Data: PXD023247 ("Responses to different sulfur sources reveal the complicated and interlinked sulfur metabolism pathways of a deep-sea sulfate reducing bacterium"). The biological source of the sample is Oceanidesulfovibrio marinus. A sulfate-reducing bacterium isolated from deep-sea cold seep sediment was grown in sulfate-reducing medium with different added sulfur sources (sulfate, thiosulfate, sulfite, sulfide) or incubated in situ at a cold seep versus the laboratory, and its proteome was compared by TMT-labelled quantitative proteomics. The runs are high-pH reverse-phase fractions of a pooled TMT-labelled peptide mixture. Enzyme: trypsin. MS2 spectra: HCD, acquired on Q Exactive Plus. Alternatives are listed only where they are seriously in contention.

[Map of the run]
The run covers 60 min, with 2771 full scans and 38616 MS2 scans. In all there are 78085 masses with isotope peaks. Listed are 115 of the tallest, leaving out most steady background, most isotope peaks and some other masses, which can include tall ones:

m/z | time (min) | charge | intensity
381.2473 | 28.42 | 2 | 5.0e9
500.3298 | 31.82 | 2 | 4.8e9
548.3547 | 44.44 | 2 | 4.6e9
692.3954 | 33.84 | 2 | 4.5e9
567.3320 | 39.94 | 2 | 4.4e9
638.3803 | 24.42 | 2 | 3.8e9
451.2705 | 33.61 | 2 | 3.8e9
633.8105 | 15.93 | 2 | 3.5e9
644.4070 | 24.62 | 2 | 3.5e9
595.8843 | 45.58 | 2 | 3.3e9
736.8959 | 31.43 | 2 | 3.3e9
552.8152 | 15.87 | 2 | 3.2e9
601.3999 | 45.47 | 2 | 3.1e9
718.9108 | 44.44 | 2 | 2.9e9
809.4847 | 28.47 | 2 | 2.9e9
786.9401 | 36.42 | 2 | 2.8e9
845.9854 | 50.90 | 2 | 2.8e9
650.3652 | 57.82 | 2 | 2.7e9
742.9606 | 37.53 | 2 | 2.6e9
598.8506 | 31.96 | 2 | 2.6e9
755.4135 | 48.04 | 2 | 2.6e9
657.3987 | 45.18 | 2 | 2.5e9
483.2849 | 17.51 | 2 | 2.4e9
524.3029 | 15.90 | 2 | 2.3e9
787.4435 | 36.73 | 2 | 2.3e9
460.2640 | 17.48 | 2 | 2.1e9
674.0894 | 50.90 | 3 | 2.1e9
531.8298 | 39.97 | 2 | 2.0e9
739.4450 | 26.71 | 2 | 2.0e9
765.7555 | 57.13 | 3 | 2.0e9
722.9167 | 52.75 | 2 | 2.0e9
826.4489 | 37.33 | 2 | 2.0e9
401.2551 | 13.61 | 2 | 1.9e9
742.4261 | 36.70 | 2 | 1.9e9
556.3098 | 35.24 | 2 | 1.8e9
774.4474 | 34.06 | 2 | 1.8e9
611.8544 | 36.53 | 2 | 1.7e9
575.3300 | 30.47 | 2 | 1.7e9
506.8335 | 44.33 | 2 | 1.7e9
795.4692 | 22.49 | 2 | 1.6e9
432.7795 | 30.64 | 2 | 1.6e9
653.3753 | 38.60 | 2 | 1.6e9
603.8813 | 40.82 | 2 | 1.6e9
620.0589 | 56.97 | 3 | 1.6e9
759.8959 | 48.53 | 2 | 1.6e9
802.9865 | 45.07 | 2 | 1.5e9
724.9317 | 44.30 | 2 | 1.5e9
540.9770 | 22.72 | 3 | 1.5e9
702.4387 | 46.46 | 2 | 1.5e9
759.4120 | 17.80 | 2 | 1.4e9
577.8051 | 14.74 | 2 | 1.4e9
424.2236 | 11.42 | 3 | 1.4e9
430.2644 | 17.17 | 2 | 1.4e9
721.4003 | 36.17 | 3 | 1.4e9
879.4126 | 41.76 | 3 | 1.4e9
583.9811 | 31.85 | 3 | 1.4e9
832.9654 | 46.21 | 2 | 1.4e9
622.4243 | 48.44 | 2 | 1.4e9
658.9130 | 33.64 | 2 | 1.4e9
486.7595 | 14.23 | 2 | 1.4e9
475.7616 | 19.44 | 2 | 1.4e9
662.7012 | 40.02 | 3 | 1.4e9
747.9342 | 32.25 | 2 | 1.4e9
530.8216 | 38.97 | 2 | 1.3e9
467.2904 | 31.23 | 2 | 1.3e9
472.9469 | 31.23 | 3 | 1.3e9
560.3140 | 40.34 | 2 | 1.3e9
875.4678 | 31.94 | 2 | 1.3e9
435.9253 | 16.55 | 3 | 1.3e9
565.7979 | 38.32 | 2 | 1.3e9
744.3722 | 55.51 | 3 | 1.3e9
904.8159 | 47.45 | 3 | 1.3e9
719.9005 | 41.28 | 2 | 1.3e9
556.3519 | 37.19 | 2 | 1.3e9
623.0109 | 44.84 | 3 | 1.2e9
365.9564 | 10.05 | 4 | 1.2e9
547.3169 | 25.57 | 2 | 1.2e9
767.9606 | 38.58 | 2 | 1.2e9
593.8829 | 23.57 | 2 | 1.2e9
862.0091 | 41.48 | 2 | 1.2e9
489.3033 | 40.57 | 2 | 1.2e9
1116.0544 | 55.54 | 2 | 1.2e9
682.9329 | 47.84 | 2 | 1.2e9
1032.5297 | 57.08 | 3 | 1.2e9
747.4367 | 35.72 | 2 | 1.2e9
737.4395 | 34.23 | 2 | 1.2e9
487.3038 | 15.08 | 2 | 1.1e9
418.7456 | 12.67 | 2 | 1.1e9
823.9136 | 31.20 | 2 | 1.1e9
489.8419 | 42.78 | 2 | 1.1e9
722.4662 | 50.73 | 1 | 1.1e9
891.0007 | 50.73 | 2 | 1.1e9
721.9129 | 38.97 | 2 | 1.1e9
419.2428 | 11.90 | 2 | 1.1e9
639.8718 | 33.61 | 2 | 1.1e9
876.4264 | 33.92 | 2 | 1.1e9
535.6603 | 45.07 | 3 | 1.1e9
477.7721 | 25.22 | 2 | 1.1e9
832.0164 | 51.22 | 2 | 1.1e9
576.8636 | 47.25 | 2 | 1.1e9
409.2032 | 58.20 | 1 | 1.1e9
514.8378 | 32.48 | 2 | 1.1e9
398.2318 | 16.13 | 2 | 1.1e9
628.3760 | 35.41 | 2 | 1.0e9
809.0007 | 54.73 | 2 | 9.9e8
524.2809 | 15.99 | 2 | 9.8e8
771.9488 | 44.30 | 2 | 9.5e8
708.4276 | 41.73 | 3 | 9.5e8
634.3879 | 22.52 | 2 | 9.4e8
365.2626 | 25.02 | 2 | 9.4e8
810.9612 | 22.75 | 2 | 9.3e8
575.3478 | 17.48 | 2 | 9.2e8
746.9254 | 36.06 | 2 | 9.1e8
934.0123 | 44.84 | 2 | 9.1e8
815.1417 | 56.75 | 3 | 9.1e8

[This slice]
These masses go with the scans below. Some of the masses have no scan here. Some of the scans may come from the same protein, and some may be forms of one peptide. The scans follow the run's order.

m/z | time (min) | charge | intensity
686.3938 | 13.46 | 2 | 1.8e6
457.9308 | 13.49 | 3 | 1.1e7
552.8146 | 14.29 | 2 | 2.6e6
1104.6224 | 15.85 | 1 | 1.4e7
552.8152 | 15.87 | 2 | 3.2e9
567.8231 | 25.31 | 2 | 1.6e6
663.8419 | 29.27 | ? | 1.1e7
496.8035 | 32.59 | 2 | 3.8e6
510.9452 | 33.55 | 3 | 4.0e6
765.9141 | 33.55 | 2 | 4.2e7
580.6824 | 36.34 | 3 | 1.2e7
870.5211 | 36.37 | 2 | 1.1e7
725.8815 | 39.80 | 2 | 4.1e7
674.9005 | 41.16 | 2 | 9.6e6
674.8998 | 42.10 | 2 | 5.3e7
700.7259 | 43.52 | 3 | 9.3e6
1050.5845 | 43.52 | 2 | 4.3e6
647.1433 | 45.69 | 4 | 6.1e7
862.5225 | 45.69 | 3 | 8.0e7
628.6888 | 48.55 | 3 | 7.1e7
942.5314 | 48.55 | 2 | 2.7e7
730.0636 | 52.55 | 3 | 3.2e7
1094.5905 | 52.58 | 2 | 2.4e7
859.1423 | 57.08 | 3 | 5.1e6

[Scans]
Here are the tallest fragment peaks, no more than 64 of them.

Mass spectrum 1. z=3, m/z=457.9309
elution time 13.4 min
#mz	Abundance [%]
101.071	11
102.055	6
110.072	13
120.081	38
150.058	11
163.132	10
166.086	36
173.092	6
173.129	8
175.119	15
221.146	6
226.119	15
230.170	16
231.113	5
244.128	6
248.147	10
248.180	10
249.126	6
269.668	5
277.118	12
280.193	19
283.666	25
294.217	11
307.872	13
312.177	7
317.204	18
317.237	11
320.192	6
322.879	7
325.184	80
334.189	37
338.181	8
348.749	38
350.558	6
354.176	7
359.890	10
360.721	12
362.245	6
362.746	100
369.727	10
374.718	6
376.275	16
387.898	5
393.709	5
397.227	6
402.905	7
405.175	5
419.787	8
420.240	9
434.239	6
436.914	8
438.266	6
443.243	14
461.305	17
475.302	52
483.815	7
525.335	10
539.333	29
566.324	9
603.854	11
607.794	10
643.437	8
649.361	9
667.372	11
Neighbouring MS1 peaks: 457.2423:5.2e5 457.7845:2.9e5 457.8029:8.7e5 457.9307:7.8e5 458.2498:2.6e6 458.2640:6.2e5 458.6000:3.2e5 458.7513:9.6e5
Best hit: (tmt)-K(tmt)HPQQEF
Estimated confidence: good
Could also be: none
Ions assigned:
101.071,immonium Q
102.055,immonium E
110.072,immonium H
120.081,immonium F
166.086,y1
230.170,whole tag
277.118,y2-H2O
294.217,b1++
354.176,int PQQ
362.746,b2++
405.175,y3-H2O
475.302,b4++
539.333,b5++
603.854,b6++

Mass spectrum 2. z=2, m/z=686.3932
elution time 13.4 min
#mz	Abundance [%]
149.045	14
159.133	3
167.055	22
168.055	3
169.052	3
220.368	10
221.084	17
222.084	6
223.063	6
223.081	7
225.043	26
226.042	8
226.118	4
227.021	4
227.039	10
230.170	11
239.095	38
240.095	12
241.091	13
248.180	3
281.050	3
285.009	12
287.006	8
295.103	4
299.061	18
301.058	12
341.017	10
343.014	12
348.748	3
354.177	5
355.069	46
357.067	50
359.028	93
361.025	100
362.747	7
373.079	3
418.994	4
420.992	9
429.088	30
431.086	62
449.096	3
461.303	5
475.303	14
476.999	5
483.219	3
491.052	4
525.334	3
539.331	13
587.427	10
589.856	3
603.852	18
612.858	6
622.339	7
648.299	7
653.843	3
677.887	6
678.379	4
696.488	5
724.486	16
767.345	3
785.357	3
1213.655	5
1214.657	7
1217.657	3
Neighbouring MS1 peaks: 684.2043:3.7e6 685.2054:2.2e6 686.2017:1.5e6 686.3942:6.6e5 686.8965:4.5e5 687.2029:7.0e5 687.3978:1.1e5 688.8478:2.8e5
Same neutral mass as scan 1, at another charge and at about the same time. The peaks in common include that scan's b4++, b5++ and b6++.
Best hit: (tmt)-K(tmt)HPQQEF
Estimated confidence: fair
Could also be: none
Ions assigned:
230.170,whole tag
475.303,b4++
539.331,b5++
587.427,b1
603.852,b6++
648.299,y5
696.488,a2
724.486,b2
767.345,y6-H2O
785.357,y6

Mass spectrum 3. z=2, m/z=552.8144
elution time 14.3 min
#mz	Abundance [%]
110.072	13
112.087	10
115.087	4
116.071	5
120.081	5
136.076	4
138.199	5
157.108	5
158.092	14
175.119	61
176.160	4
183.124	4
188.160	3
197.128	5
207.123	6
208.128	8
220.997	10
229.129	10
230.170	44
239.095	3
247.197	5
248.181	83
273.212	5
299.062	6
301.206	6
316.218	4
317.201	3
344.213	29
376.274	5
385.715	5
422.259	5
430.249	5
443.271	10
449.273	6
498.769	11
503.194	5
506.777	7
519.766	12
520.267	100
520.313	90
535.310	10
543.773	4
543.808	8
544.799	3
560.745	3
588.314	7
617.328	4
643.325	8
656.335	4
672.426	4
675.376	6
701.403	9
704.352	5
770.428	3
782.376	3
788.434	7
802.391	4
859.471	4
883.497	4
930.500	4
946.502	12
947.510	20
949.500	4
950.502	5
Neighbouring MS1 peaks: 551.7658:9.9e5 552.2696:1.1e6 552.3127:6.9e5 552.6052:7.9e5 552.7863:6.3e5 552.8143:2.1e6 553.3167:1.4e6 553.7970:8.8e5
Best hit: (tmt)-AESALSAAR
Estimated confidence: firm
Could also be: none
Ions assigned:
112.087,immonium R-NH3
157.108,y1-H2O
158.092,y1-NH3
175.119,y1
229.129,y2-NH3
230.170,whole tag
273.212,a1
301.206,b1
430.249,b2
543.808,p-H2O++
588.314,b4
675.376,y7
701.403,b5
770.428,b6-H2O
788.434,b6
859.471,b7
930.500,b8

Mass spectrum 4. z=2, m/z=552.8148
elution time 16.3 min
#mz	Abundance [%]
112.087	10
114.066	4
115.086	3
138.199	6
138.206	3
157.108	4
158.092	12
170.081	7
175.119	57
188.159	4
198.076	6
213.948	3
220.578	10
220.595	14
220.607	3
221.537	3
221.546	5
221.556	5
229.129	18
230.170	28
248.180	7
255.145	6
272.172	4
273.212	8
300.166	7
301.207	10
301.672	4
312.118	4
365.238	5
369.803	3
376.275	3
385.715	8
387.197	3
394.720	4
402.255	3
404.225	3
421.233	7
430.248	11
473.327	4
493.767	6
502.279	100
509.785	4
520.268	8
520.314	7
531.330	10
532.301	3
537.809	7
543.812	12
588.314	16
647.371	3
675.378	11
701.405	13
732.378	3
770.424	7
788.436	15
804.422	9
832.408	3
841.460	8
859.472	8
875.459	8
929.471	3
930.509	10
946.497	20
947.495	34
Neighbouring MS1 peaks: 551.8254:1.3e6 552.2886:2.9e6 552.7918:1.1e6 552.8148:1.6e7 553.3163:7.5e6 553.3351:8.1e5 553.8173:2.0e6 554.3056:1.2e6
Same precursor as scan 3, but 2 min later. Shared peaks include that scan's b2, b4, b5, b6, b7, b8, y1 and y7.
Best hit: (tmt)-AESALSAAR
Estimated confidence: firm
Could also be: none
Ions assigned:
112.087,immonium R-NH3
157.108,y1-H2O
158.092,y1-NH3
175.119,y1
229.129,y2-NH3
230.170,whole tag
273.212,a1
300.166,y3-NH3
301.207,b1
387.197,y4-NH3
402.255,a2
404.225,y4
430.248,b2
543.812,p-H2O++
588.314,b4
675.378,y7
701.405,b5
770.424,b6-H2O
788.436,b6
804.422,y8
841.460,b7-H2O
859.472,b7
930.509,b8

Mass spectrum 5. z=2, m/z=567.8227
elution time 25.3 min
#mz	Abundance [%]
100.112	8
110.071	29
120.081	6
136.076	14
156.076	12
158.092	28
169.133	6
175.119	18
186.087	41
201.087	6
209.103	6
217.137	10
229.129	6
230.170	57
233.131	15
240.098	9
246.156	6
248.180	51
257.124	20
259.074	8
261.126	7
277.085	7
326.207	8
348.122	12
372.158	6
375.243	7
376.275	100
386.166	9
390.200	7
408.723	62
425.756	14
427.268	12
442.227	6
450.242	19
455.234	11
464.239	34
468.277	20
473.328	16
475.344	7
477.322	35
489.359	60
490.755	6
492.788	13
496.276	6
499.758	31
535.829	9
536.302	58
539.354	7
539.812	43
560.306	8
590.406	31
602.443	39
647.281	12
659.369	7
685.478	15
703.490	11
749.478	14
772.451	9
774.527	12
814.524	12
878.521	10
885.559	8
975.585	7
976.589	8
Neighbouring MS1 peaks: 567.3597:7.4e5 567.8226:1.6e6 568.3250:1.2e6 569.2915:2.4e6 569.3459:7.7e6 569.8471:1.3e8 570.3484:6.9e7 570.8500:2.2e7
Best hit: NAAEM(ox)LLK(tmt)
Estimated confidence: firm
Could also be: none
Ions assigned:
158.092,a2
186.087,b2
229.129,a3
230.170,whole tag
240.098,b3-NH3
257.124,b3
348.122,int AEM(ox)
375.243,y4++
376.275,y1
386.166,b4
489.359,y2
602.443,y3
685.478,y4-CH4SO
749.478,y4
814.524,y5-CH4SO
878.521,y5
885.559,y6-CH4SO

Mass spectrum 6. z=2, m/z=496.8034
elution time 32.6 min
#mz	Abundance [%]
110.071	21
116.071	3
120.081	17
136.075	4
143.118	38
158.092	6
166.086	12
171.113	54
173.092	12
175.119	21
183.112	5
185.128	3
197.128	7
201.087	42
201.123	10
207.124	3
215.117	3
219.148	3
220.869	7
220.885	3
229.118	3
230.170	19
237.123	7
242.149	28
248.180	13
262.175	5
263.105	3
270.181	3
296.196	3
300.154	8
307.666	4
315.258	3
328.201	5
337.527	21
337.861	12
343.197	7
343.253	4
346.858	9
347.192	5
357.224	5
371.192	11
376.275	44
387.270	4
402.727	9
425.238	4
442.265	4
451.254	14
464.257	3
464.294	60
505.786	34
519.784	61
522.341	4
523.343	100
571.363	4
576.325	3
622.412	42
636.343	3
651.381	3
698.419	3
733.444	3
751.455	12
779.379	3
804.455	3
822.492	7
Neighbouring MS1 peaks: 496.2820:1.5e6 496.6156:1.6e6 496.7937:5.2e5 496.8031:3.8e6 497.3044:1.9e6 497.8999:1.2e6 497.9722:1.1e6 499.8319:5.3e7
Best hit: GLAEVFK(tmt)
Estimated confidence: firm
Could also be: none
Ions assigned:
120.081,immonium F
143.118,a2
171.113,b2
173.092,int AE-CO
185.128,int LA
201.087,int AE
201.123,int EV-CO
229.118,int EV
230.170,whole tag
242.149,b3
300.154,int AEV
343.197,a4
371.192,b4
376.275,y1
523.343,y2
622.412,y3
733.444,y4-H2O
751.455,y4
822.492,y5

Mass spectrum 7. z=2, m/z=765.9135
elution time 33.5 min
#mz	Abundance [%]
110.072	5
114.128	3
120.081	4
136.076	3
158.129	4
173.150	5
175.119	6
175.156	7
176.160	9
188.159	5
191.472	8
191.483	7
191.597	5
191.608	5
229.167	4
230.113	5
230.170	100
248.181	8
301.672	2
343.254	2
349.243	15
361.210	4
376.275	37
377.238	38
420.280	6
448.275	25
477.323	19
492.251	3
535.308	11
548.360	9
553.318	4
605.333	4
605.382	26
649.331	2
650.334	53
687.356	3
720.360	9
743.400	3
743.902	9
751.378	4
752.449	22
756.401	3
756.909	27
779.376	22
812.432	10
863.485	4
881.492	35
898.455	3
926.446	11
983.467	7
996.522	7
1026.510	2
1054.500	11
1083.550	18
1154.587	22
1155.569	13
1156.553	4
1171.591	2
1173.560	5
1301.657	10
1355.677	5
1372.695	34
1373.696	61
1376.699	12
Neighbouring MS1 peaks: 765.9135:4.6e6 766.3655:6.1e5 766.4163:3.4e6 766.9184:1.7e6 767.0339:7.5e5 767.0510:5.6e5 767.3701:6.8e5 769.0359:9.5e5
Best hit: (tmt)-FASDEFGATK(tmt)
Estimated confidence: firm
Could also be: none
Ions assigned:
120.081,immonium F
230.113,int GAT
230.170,whole tag
349.243,a1
376.275,y1
377.238,b1
420.280,a2
448.275,b2
477.323,y2
535.308,b3
548.360,y3
605.382,y4
650.334,b4
751.378,a5
752.449,y5
756.909,p-H2O++
779.376,b5
863.485,y6-H2O
881.492,y6
898.455,a6
926.446,b6
983.467,b7
996.522,y7
1026.510,a8
1054.500,b8
1083.550,y8
1154.587,y9

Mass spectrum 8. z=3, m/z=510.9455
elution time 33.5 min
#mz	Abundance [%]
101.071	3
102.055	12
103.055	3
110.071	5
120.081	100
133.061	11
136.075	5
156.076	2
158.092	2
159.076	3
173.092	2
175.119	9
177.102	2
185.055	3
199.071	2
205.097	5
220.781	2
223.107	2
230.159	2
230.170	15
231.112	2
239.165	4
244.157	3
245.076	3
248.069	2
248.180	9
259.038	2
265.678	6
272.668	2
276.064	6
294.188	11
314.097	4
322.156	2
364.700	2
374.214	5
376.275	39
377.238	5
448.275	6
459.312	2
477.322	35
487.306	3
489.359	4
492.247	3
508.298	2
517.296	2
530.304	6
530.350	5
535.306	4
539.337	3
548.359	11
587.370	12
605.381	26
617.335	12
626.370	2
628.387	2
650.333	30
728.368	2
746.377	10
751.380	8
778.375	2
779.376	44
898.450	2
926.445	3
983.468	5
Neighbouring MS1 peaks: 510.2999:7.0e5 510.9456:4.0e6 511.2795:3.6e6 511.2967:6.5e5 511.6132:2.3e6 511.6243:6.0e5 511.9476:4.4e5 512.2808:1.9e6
The same neutral mass as scan 7, in a different charge state and at about the same time. Shared peaks include scan 7's b4, b5, b6, b7, y1, y2, y3 and y4.
Best hit: (tmt)-FASDEFGATK(tmt)
Estimated confidence: firm
Could also be: none
Ions assigned:
102.055,immonium E
120.081,immonium F
159.076,int AS
173.092,int AT
177.102,int FG-CO
205.097,int FG
230.159,y2-H2O++
230.170,whole tag
239.165,y2++
245.076,int DE
265.678,y3-H2O++
294.188,y4-H2O++
376.275,y1
377.238,b1
448.275,b2
459.312,y2-H2O
477.322,y2
517.296,b3-H2O
530.350,y3-H2O
535.306,b3
548.359,y3
587.370,y4-H2O
605.381,y4
650.333,b4
751.380,a5
779.376,b5
898.450,a6
926.445,b6
983.468,b7

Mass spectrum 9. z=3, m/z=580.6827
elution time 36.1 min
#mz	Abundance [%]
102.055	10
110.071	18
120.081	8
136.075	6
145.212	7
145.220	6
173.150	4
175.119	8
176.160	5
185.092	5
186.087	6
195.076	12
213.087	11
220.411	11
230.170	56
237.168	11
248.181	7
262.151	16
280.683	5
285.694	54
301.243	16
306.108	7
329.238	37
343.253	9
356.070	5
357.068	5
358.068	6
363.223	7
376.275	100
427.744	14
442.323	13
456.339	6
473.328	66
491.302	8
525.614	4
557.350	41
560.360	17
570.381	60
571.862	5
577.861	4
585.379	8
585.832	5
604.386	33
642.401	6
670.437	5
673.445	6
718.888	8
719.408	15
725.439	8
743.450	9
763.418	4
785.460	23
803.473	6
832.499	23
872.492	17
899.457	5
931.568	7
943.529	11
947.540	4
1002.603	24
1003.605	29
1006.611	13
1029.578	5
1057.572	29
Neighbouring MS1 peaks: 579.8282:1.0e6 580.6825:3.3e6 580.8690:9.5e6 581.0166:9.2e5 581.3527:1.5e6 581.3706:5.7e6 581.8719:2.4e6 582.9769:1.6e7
Best hit: (tmt)-IIEGTEANIPPK(tmt)
Estimated confidence: firm
Could also be: none
Ions assigned:
102.055,immonium E
230.170,whole tag
237.168,y2++
285.694,y3++
343.253,b1
376.275,y1
456.339,b2
473.328,y2
570.381,y3
585.379,b3
642.401,b4
725.439,b5-H2O
743.450,b5
872.492,b6
943.529,b7
1029.578,a8
1057.572,b8

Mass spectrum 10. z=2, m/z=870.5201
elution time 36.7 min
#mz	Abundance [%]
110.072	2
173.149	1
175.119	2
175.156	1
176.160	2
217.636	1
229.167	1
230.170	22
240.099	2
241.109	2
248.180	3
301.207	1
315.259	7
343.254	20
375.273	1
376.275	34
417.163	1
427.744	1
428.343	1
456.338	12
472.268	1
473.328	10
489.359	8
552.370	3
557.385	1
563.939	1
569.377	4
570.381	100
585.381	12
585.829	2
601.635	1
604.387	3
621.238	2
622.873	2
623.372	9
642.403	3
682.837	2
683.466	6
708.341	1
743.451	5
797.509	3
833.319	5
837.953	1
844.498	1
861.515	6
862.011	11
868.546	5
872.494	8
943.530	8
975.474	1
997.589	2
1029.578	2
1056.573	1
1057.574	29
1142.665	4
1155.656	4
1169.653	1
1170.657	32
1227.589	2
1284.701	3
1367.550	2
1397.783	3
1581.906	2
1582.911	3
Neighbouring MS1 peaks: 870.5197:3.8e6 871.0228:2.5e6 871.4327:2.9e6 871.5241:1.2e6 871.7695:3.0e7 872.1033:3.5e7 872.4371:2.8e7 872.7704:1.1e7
Same neutral mass as scan 9, at another charge. Shared peaks include that scan's b4, b5, b6, b7, b8, y1, y2 and y3.
Best hit: (tmt)-IIEGTEANIPPK(tmt)
Estimated confidence: firm
Could also be: none
Ions assigned:
230.170,whole tag
315.259,a1
343.254,b1
376.275,y1
417.163,int EGTE
428.343,a2
456.338,b2
473.328,y2
552.370,y3-H2O
557.385,a3
570.381,y3
585.381,b3
642.403,b4
683.466,y4
743.451,b5
797.509,y5
844.498,a6
861.515,p-H2O++
862.011,p-NH3++
868.546,y6
872.494,b6
943.530,b7
997.589,y7
1029.578,a8
1057.574,b8
1142.665,a9
1155.656,y9
1170.657,b9
1284.701,y10
1397.783,y11

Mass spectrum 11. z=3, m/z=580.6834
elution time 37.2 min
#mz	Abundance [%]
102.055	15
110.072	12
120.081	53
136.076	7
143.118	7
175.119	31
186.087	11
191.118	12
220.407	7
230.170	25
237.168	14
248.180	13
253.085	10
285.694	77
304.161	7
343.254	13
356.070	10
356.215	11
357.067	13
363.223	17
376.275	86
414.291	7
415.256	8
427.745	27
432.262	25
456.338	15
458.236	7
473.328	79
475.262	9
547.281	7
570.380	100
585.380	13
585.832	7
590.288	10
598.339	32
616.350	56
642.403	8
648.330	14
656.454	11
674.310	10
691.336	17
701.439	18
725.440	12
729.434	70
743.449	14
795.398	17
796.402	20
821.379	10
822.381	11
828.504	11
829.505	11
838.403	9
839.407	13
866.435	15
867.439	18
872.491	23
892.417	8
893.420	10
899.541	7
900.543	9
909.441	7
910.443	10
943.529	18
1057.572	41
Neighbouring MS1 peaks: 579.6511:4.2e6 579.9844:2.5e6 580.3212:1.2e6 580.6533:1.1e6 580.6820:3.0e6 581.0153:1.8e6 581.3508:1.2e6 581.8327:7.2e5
The same precursor as scan 9. Shared peaks include that scan's b6, b7, b8, y1, y2, y2++, y3 and y3++.
Best hit: (tmt)-IIEGTEANIPPK(tmt)
Estimated confidence: firm
Could also be: none
Ions assigned:
102.055,immonium E
230.170,whole tag
237.168,y2++
285.694,y3++
343.254,b1
376.275,y1
456.338,b2
473.328,y2
570.380,y3
585.380,b3
642.403,b4
725.440,b5-H2O
743.449,b5
872.491,b6
943.529,b7
1057.572,b8

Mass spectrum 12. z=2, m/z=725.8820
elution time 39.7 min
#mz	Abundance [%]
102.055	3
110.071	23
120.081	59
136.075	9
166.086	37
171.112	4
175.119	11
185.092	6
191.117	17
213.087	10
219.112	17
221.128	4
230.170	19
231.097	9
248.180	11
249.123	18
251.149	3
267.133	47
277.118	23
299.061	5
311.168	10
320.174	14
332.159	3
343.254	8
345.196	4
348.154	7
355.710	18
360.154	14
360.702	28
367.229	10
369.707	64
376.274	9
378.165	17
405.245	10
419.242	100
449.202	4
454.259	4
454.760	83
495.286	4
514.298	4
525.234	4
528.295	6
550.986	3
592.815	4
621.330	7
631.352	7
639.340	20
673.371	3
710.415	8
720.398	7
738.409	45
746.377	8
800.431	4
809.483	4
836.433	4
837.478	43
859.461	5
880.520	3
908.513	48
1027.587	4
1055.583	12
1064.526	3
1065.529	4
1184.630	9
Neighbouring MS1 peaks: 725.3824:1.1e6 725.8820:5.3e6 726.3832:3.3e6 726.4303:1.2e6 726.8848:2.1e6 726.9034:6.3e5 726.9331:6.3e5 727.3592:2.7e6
Best hit: (tmt)-HGAGSVVAFETF
Estimated confidence: firm
Could also be: none
Ions assigned:
102.055,immonium E
110.071,immonium H
120.081,immonium F
166.086,y1
171.112,int VA
191.117,int AF-CO
213.087,int ET-H2O
219.112,int AF
230.170,whole tag
231.097,int ET
249.123,y2-H2O
267.133,y2
277.118,int FE
348.154,int AFE
360.702,b6-H2O++
367.229,b1
369.707,b6++
378.165,y3-H2O
419.242,b7++
449.202,int AFET
454.760,b8++
495.286,b3
525.234,y4-H2O
528.295,b9++
592.815,b10++
621.330,b5-H2O
639.340,b5
710.415,a6
720.398,b6-H2O
738.409,b6
809.483,a7
837.478,b7
880.520,a8
908.513,b8
1027.587,a9
1055.583,b9
1184.630,b10

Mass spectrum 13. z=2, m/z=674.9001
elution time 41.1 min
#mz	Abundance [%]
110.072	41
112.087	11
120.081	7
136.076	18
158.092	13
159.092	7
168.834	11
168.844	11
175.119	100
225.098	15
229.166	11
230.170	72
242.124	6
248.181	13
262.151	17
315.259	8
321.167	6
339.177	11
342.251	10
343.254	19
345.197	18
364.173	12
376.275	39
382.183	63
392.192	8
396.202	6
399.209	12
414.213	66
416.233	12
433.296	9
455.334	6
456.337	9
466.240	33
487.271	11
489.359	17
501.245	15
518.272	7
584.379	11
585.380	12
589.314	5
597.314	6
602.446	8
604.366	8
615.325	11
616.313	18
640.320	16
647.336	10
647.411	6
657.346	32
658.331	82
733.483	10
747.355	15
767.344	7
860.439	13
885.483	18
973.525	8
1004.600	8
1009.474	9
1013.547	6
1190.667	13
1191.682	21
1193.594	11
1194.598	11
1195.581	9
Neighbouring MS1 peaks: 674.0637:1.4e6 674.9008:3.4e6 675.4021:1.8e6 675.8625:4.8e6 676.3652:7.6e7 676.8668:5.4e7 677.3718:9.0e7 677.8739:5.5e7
Compared with scan 5, the neutral mass is about 214.15 Da heavier. Shared peaks include scan 5's y1, y2 and y3.
Best hit: (tmt)-N(deam)AAEMLLK(tmt)
Estimated confidence: firm
Could also be: none
Ions assigned:
230.170,whole tag
345.197,b1
376.275,y1
399.209,b2-NH3
416.233,b2
487.271,b3
489.359,y2
602.446,y3
616.313,b4
733.483,y4
747.355,b5
860.439,b6
973.525,b7
1004.600,y7

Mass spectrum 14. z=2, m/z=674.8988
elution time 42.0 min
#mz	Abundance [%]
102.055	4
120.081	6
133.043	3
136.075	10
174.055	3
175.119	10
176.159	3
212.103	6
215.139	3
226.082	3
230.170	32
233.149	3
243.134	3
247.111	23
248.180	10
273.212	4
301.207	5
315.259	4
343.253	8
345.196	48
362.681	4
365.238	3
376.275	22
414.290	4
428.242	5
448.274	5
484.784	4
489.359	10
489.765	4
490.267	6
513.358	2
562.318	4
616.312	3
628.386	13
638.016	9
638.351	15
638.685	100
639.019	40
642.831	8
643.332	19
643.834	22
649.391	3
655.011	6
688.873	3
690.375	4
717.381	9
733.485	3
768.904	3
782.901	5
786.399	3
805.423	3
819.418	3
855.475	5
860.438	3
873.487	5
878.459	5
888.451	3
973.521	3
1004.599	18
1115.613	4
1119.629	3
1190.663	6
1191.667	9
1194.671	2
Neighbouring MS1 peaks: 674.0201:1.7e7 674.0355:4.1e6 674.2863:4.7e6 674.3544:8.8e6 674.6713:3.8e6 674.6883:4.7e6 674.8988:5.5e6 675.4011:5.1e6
Same precursor as scan 13. Recurring here: scan 13's b1, b4, b6, b7, y1, y2, y4 and y7.
Best hit: (tmt)-N(deam)AAEMLLK(tmt)
Estimated confidence: good
Could also be: none
Ions assigned:
102.055,immonium E
230.170,whole tag
345.196,b1
376.275,y1
489.359,y2
616.312,b4
733.485,y4
860.438,b6
973.521,b7
1004.599,y7

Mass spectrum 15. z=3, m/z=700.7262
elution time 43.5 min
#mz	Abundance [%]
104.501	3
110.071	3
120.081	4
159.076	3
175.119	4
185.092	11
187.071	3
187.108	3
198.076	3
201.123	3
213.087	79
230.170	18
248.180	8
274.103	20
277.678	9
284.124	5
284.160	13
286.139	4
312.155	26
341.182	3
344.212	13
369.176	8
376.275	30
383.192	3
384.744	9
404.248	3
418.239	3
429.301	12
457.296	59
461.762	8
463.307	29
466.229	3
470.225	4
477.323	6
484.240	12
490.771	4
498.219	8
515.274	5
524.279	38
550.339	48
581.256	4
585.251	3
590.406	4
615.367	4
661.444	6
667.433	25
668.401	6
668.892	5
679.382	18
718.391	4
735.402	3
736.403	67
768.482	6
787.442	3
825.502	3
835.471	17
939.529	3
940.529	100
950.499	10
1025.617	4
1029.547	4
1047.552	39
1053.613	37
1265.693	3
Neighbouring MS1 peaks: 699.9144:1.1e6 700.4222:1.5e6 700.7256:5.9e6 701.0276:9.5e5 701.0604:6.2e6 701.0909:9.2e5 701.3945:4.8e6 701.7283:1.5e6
Best hit: (tmt)-NIPLTGDIPDVGESSK(tmt)
Estimated confidence: firm
Could also be: none
Ions assigned:
159.076,int TG
185.092,int PD-CO
187.071,int GE
213.087,int PD
230.170,whole tag
274.103,int TGD
286.139,int GDI
312.155,int PDV
344.212,b1
369.176,int PDVG
376.275,y1
383.192,int GDIP
418.239,y6++
429.301,a2
457.296,b2
463.307,y2
484.240,int PLTGD
498.219,int PDVGE
515.274,y8-H2O++
524.279,y8++
550.339,y3
585.251,int PDVGES
667.433,b4
679.382,y4
718.391,y5-H2O
736.403,y5
768.482,b5
825.502,b6
835.471,y6
940.529,b7
950.499,y7
1025.617,a8
1029.547,y8-H2O
1047.552,y8
1053.613,b8
1265.693,b10

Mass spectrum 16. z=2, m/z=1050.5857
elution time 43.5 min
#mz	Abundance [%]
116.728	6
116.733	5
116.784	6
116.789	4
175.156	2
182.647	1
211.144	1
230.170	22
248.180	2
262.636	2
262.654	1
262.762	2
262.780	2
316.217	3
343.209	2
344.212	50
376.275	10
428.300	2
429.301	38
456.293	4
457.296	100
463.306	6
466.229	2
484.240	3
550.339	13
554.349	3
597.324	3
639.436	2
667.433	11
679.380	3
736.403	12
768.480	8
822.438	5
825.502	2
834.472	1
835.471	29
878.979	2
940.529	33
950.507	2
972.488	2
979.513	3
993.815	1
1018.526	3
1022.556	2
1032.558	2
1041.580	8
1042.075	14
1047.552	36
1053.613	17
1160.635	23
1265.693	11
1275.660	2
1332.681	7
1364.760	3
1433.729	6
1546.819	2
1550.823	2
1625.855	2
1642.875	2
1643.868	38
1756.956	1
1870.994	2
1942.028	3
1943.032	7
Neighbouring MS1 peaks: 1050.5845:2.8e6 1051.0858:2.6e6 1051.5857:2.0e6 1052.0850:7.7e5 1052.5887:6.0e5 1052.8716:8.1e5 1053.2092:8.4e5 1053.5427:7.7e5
The same neutral mass as scan 15, at another charge and at about the same time. Shared peaks include scan 15's y1, y2, y3, y4, y5, y6, y7 and y8.
Best hit: (tmt)-NIPLTGDIPDVGESSK(tmt)
Estimated confidence: firm
Could also be: none
Ions assigned:
211.144,int IP
230.170,whole tag
316.217,a1
344.212,b1
376.275,y1
429.301,a2
457.296,b2
463.306,y2
484.240,int PLTGD
550.339,y3
554.349,b3
597.324,int PLTGDI
639.436,a4
667.433,b4
679.380,y4
736.403,y5
768.480,b5
822.438,y14++
825.502,b6
835.471,y6
878.979,y15++
940.529,b7
950.507,y7
1041.580,p-H2O++
1042.075,p-NH3++
1047.552,y8
1053.613,b8
1160.635,y9
1265.693,b10
1275.660,y10
1332.681,y11
1364.760,b11
1433.729,y12
1546.819,y13
1550.823,b13
1625.855,y14-H2O
1643.868,y14
1756.956,y15

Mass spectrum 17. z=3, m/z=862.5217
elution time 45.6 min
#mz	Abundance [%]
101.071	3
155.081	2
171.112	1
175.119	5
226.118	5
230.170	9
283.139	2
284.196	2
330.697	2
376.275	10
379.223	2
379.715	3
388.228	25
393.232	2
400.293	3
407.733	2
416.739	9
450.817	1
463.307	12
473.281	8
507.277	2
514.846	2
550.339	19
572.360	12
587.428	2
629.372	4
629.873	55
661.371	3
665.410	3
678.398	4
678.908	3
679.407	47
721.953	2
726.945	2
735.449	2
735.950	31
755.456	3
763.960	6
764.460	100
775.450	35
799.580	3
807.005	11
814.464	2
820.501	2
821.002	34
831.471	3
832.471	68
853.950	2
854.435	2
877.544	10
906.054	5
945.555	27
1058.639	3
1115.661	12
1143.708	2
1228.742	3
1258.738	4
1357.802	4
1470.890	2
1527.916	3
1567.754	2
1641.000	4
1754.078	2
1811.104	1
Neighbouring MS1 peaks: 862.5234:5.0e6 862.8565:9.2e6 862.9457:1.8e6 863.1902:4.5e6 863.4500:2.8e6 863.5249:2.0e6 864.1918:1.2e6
Best hit: (tmt)-K(tmt)LVTQDDVLGIIGPQSSK(tmt)
Estimated confidence: firm
Could also be: none
Ions assigned:
101.071,immonium Q
155.081,int GP
171.112,int LG
226.118,int PQ
230.170,whole tag
283.139,int GPQ
284.196,int LGI
330.697,y4-H2O++
376.275,y1
379.223,y5-H2O++
379.715,y5-NH3++
388.228,y5++
400.293,b3++
407.733,y6-H2O++
416.739,y6++
450.817,b4++
463.307,y2
473.281,y7++
514.846,b5++
550.339,y3
572.360,b6++
587.428,b1
629.873,b7++
661.371,y4-NH3
678.398,y4
679.407,b8++
726.945,b9-H2O++
735.950,b9++
755.456,b10-H2O++
764.460,b10++
775.450,y5
799.580,b3
814.464,y6-H2O
821.002,b11++
832.471,y6
877.544,b12++
906.054,b13++
945.555,y7
1058.639,y8
1115.661,y9
1143.708,b6
1228.742,y10
1258.738,b7
1357.802,b8
1470.890,b9
1527.916,b10
1641.000,b11
1754.078,b12
1811.104,b13

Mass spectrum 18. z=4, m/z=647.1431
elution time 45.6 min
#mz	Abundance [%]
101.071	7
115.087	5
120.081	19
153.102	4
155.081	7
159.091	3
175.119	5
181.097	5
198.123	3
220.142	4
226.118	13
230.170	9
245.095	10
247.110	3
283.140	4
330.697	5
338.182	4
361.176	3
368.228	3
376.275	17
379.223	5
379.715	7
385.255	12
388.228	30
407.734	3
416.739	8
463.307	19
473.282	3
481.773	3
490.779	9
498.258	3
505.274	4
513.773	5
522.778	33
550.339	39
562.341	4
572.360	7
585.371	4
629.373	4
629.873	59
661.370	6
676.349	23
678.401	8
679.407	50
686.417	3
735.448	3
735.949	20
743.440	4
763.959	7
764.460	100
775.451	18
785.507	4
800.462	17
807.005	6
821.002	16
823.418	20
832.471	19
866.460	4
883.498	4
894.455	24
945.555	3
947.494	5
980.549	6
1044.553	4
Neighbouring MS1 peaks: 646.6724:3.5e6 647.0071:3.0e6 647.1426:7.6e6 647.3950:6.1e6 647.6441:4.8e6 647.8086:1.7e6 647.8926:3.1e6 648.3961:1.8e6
The same neutral mass as scan 17, in a different charge state and at about the same time. Shared peaks include that scan's y3, y4, y5, y5++, y6, y6++, y7 and y7++.
Best hit: (tmt)-K(tmt)LVTQDDVLGIIGPQSSK(tmt)
Estimated confidence: firm
Could also be: none
Ions assigned:
101.071,immonium Q
155.081,int GP
198.123,int PQ-CO
226.118,int PQ
230.170,whole tag
283.140,int GPQ
330.697,y4-H2O++
376.275,y1
379.223,y5-H2O++
379.715,y5-NH3++
388.228,y5++
407.734,y6-H2O++
416.739,y6++
463.307,y2
473.282,y7++
550.339,y3
572.360,b6++
629.873,b7++
661.370,y4-NH3
678.401,y4
679.407,b8++
735.949,b9++
764.460,b10++
775.451,y5
821.002,b11++
832.471,y6
945.555,y7

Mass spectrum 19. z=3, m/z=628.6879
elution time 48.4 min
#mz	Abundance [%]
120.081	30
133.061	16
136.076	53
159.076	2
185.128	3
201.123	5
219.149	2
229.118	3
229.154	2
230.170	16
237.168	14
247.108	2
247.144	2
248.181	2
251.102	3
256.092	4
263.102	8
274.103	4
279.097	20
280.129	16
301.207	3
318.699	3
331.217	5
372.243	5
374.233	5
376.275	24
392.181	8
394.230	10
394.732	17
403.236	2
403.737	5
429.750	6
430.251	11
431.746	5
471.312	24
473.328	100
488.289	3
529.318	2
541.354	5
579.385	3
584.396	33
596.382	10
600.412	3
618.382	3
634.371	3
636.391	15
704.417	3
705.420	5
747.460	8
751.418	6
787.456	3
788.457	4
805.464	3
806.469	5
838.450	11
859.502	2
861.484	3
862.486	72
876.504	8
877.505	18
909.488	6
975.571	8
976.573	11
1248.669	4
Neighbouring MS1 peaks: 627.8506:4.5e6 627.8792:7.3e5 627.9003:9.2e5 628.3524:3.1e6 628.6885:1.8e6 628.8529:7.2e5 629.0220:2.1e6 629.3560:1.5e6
Best hit: (tmt)-AAVLYDIASDYPK(tmt)
Estimated confidence: firm
Could also be: none
Ions assigned:
136.076,immonium Y
159.076,int AS
185.128,int IA
201.123,int DI-CO
229.118,int DI
230.170,whole tag
237.168,y2++
251.102,int YD-CO
256.092,int ASD-H2O
274.103,int ASD
279.097,int YD
301.207,b1
318.699,y3++
372.243,b2
376.275,y1
392.181,int LYD
471.312,b3
473.328,y2
584.396,b4
618.382,y3-H2O
636.391,y3
747.460,b5
751.418,y4
838.450,y5
862.486,b6
909.488,y6
975.571,b7
1248.669,b10

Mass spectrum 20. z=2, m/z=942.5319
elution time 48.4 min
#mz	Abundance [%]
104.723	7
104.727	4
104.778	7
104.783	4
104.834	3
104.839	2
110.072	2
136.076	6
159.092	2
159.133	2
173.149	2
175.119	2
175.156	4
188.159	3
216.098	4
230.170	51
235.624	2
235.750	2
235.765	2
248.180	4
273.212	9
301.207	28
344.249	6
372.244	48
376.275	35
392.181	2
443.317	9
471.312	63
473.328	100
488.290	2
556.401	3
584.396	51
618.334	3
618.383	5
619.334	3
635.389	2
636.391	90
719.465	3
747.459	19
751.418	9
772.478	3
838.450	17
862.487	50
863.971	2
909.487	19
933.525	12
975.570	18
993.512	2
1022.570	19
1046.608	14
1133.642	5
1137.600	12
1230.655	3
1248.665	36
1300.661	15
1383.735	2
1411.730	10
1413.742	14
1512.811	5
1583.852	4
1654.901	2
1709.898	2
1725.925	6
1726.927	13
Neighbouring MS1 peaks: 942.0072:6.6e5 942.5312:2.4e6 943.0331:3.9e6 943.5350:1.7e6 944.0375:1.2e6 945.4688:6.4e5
Same neutral mass as scan 19, in a different charge state and at about the same time. Recurring here: scan 19's b7, b10, y1, y2, y3, y4, y5 and y6.
Best hit: (tmt)-AAVLYDIASDYPK(tmt)
Estimated confidence: firm
Could also be: none
Ions assigned:
136.076,immonium Y
230.170,whole tag
273.212,a1
301.207,b1
344.249,a2
372.244,b2
376.275,y1
392.181,int LYD
443.317,a3
471.312,b3
473.328,y2
556.401,a4
584.396,b4
618.383,y3-H2O
636.391,y3
719.465,a5
747.459,b5
751.418,y4
838.450,y5
862.487,b6
909.487,y6
933.525,p-H2O++
975.570,b7
1022.570,y7
1046.608,b8
1133.642,b9
1137.600,y8
1230.655,b10-H2O
1248.665,b10
1300.661,y9
1383.735,a11
1411.730,b11
1413.742,y10
1512.811,y11
1583.852,y12

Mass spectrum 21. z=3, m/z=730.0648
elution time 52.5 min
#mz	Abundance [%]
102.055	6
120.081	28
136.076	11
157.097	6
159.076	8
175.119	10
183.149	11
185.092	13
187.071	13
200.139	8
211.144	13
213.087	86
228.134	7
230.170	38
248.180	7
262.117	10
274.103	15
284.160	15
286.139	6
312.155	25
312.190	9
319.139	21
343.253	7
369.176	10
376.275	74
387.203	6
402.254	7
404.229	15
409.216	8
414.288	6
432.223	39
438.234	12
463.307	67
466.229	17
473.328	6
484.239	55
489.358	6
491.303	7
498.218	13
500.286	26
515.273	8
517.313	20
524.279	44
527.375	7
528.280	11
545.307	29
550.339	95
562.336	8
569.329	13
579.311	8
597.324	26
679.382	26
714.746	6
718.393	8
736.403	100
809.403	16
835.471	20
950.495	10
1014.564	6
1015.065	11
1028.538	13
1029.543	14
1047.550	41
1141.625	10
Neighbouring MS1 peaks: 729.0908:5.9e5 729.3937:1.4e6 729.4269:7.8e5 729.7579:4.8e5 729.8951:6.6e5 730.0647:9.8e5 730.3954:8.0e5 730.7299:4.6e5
Compared with scan 16, this peptide measures about 88.02 Da heavier. Recurring here: that scan's y1, y2, y3, y4, y5, y6, y7 and y8. Shifted by that mass: that scan's b1 to 432.223 (b4 here), b2 to 545.307 (b5 here), b7 to 1028.538 (b10 here), b8 to 1141.625 (b11 here).
Best hit: IGFNIPLTGDIPDVGESSK(tmt)
Estimated confidence: firm
Could also be: none
Ions assigned:
102.055,immonium E
120.081,immonium F
157.097,int VG
159.076,int TG
183.149,int IP-CO
185.092,int PD-CO
187.071,int GE
200.139,int NI-CO
211.144,int IP
213.087,int PD
228.134,int NI
230.170,whole tag
262.117,int FN
274.103,int TGD
286.139,int GDI
312.155,int PDV
312.190,int PLT
319.139,int GFN
369.176,int PDVG
376.275,y1
404.229,a4
432.223,b4
463.307,y2
484.239,int PLTGD
498.218,int PDVGE
515.273,y8-H2O++
517.313,a5
524.279,y8++
528.280,b5-NH3
545.307,b5
550.339,y3
597.324,int PLTGDI
679.382,y4
718.393,y5-H2O
736.403,y5
835.471,y6
950.495,y7
1028.538,b10
1029.543,y8-H2O
1047.550,y8
1141.625,b11

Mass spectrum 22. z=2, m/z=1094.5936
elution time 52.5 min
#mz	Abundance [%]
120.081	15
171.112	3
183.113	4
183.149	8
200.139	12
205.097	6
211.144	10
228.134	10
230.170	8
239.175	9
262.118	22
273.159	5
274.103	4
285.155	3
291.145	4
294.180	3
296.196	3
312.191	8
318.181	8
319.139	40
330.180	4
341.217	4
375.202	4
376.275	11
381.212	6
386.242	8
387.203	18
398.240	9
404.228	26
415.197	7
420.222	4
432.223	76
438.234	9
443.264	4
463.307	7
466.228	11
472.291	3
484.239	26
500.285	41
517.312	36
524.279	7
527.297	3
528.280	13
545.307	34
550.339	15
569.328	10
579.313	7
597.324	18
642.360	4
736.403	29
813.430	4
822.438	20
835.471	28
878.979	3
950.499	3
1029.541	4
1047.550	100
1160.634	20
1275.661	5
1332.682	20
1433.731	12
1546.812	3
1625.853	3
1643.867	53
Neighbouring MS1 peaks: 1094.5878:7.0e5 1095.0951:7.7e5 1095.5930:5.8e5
The same neutral mass as scan 21, in a different charge state and at about the same time. The peaks in common include scan 21's b5, y1, y2, y3, y5, y6, y7 and y8.
Best hit: IGFNIPLTGDIPDVGESSK(tmt)
Estimated confidence: firm
Could also be: none
Ions assigned:
120.081,immonium F
171.112,b2
183.149,int IP-CO
200.139,int NI-CO
205.097,int GF
211.144,int IP
228.134,int NI
230.170,whole tag
262.118,int FN
274.103,int TGD
294.180,int PLT-H2O
312.191,int PLT
318.181,b3
319.139,int GFN
375.202,int FNI
376.275,y1
404.228,a4
415.197,b4-NH3
432.223,b4
463.307,y2
484.239,int PLTGD
517.312,a5
527.297,b5-H2O
528.280,b5-NH3
545.307,b5
550.339,y3
597.324,int PLTGDI
642.360,b6
736.403,y5
813.430,y14-H2O++
822.438,y14++
835.471,y6
878.979,y15++
950.499,y7
1029.541,y8-H2O
1047.550,y8
1160.634,y9
1275.661,y10
1332.682,y11
1433.731,y12
1546.812,y13
1625.853,y14-H2O
1643.867,y14

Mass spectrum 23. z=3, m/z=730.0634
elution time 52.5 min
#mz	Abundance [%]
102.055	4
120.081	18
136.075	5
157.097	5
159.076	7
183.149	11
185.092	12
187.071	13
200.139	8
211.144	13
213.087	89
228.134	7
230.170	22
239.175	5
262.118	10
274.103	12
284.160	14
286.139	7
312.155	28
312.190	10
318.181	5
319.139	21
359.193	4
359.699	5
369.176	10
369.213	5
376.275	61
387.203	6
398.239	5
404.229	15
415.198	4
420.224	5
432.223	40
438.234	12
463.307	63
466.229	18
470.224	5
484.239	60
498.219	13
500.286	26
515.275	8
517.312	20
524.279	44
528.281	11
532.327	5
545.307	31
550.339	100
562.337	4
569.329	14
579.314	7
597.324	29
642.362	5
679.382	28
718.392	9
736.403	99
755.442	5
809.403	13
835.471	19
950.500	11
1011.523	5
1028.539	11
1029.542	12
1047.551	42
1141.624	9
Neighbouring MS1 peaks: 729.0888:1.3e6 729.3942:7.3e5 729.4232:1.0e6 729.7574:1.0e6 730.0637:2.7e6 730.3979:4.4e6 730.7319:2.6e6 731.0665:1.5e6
The same precursor as scan 21 and at about the same time. Recurring here: scan 21's y2, y3, y4, y5, y6, y7, y8 and y8++.
Best hit: IGFNIPLTGDIPDVGESSK(tmt)
Estimated confidence: firm
Could also be: none
Ions assigned:
102.055,immonium E
120.081,immonium F
157.097,int VG
159.076,int TG
183.149,int IP-CO
185.092,int PD-CO
187.071,int GE
200.139,int NI-CO
211.144,int IP
213.087,int PD
228.134,int NI
230.170,whole tag
262.118,int FN
274.103,int TGD
286.139,int GDI
312.155,int PDV
312.190,int PLT
318.181,b3
319.139,int GFN
359.699,y5-H2O++
369.176,int PDVG
369.213,int PLTG
376.275,y1
404.229,a4
415.198,b4-NH3
432.223,b4
463.307,y2
484.239,int PLTGD
498.219,int PDVGE
515.275,y8-H2O++
517.312,a5
524.279,y8++
528.281,b5-NH3
532.327,y3-H2O
545.307,b5
550.339,y3
597.324,int PLTGDI
642.362,b6
679.382,y4
718.392,y5-H2O
736.403,y5
755.442,b7
835.471,y6
950.500,y7
1028.539,b10
1029.542,y8-H2O
1047.551,y8
1141.624,b11

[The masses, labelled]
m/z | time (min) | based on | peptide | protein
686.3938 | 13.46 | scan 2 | (tmt)-K(tmt)HPQQEF (uncertain) | clpX, if the peptide is right
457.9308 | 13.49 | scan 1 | (tmt)-K(tmt)HPQQEF | clpX
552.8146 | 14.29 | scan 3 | (tmt)-AESALSAAR | ABC transporter substrate-binding protein (A0A6P1ZF97)
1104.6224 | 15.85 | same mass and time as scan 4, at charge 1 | (tmt)-AESALSAAR | ABC transporter substrate-binding protein (A0A6P1ZF97)
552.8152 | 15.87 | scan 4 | (tmt)-AESALSAAR | ABC transporter substrate-binding protein (A0A6P1ZF97)
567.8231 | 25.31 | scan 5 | NAAEM(ox)LLK(tmt) | ABC transporter substrate-binding protein (A0A6P1ZF97)
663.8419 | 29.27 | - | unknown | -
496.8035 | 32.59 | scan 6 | GLAEVFK(tmt) | ABC transporter substrate-binding protein (A0A6P1ZF97)
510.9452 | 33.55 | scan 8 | (tmt)-FASDEFGATK(tmt) | ABC transporter substrate-binding protein (A0A6P1ZF97)
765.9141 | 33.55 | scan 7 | (tmt)-FASDEFGATK(tmt) | ABC transporter substrate-binding protein (A0A6P1ZF97)
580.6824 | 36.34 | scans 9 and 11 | (tmt)-IIEGTEANIPPK(tmt) | clpX
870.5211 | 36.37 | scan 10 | (tmt)-IIEGTEANIPPK(tmt) | clpX
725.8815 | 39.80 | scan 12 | (tmt)-HGAGSVVAFETF | ABC transporter substrate-binding protein (A0A6P1ZF97)
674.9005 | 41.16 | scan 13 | (tmt)-N(deam)AAEMLLK(tmt) | ABC transporter substrate-binding protein (A0A6P1ZF97)
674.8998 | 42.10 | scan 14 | (tmt)-N(deam)AAEMLLK(tmt) | ABC transporter substrate-binding protein (A0A6P1ZF97)
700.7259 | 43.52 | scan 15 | (tmt)-NIPLTGDIPDVGESSK(tmt) | ABC transporter substrate-binding protein (A0A6P1ZF97)
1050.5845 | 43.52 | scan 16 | (tmt)-NIPLTGDIPDVGESSK(tmt) | ABC transporter substrate-binding protein (A0A6P1ZF97)
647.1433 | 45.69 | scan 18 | (tmt)-K(tmt)LVTQDDVLGIIGPQSSK(tmt) | ABC transporter substrate-binding protein (A0A6P1ZF97)
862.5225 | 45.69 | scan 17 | (tmt)-K(tmt)LVTQDDVLGIIGPQSSK(tmt) | ABC transporter substrate-binding protein (A0A6P1ZF97)
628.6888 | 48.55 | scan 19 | (tmt)-AAVLYDIASDYPK(tmt) | ABC transporter substrate-binding protein (A0A6P1ZF97)
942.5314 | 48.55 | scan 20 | (tmt)-AAVLYDIASDYPK(tmt) | ABC transporter substrate-binding protein (A0A6P1ZF97)
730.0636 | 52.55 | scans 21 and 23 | IGFNIPLTGDIPDVGESSK(tmt) | ABC transporter substrate-binding protein (A0A6P1ZF97)
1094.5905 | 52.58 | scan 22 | IGFNIPLTGDIPDVGESSK(tmt) | ABC transporter substrate-binding protein (A0A6P1ZF97)
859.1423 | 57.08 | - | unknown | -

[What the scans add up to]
- Scans 1, 9, 10 and 11: 2 peptides of ATP-dependent Clp protease ATP-binding subunit ClpX (clpX, A0A6P1ZF81). These scans cover residues 212-223 and 227-233 of its 421 residues. Scan 2 may belong here too.
- Scans 3, 4, 5, 6, 7, 8, 12, 13, 14, 15, 16, 17, 18, 19, 20, 21, 22 and 23: 9 peptides of ABC transporter substrate-binding protein (DQK91_13695, A0A6P1ZF97). These scans cover residues 26-52, 80-106, 156-185 and 192-203 of its 385 residues.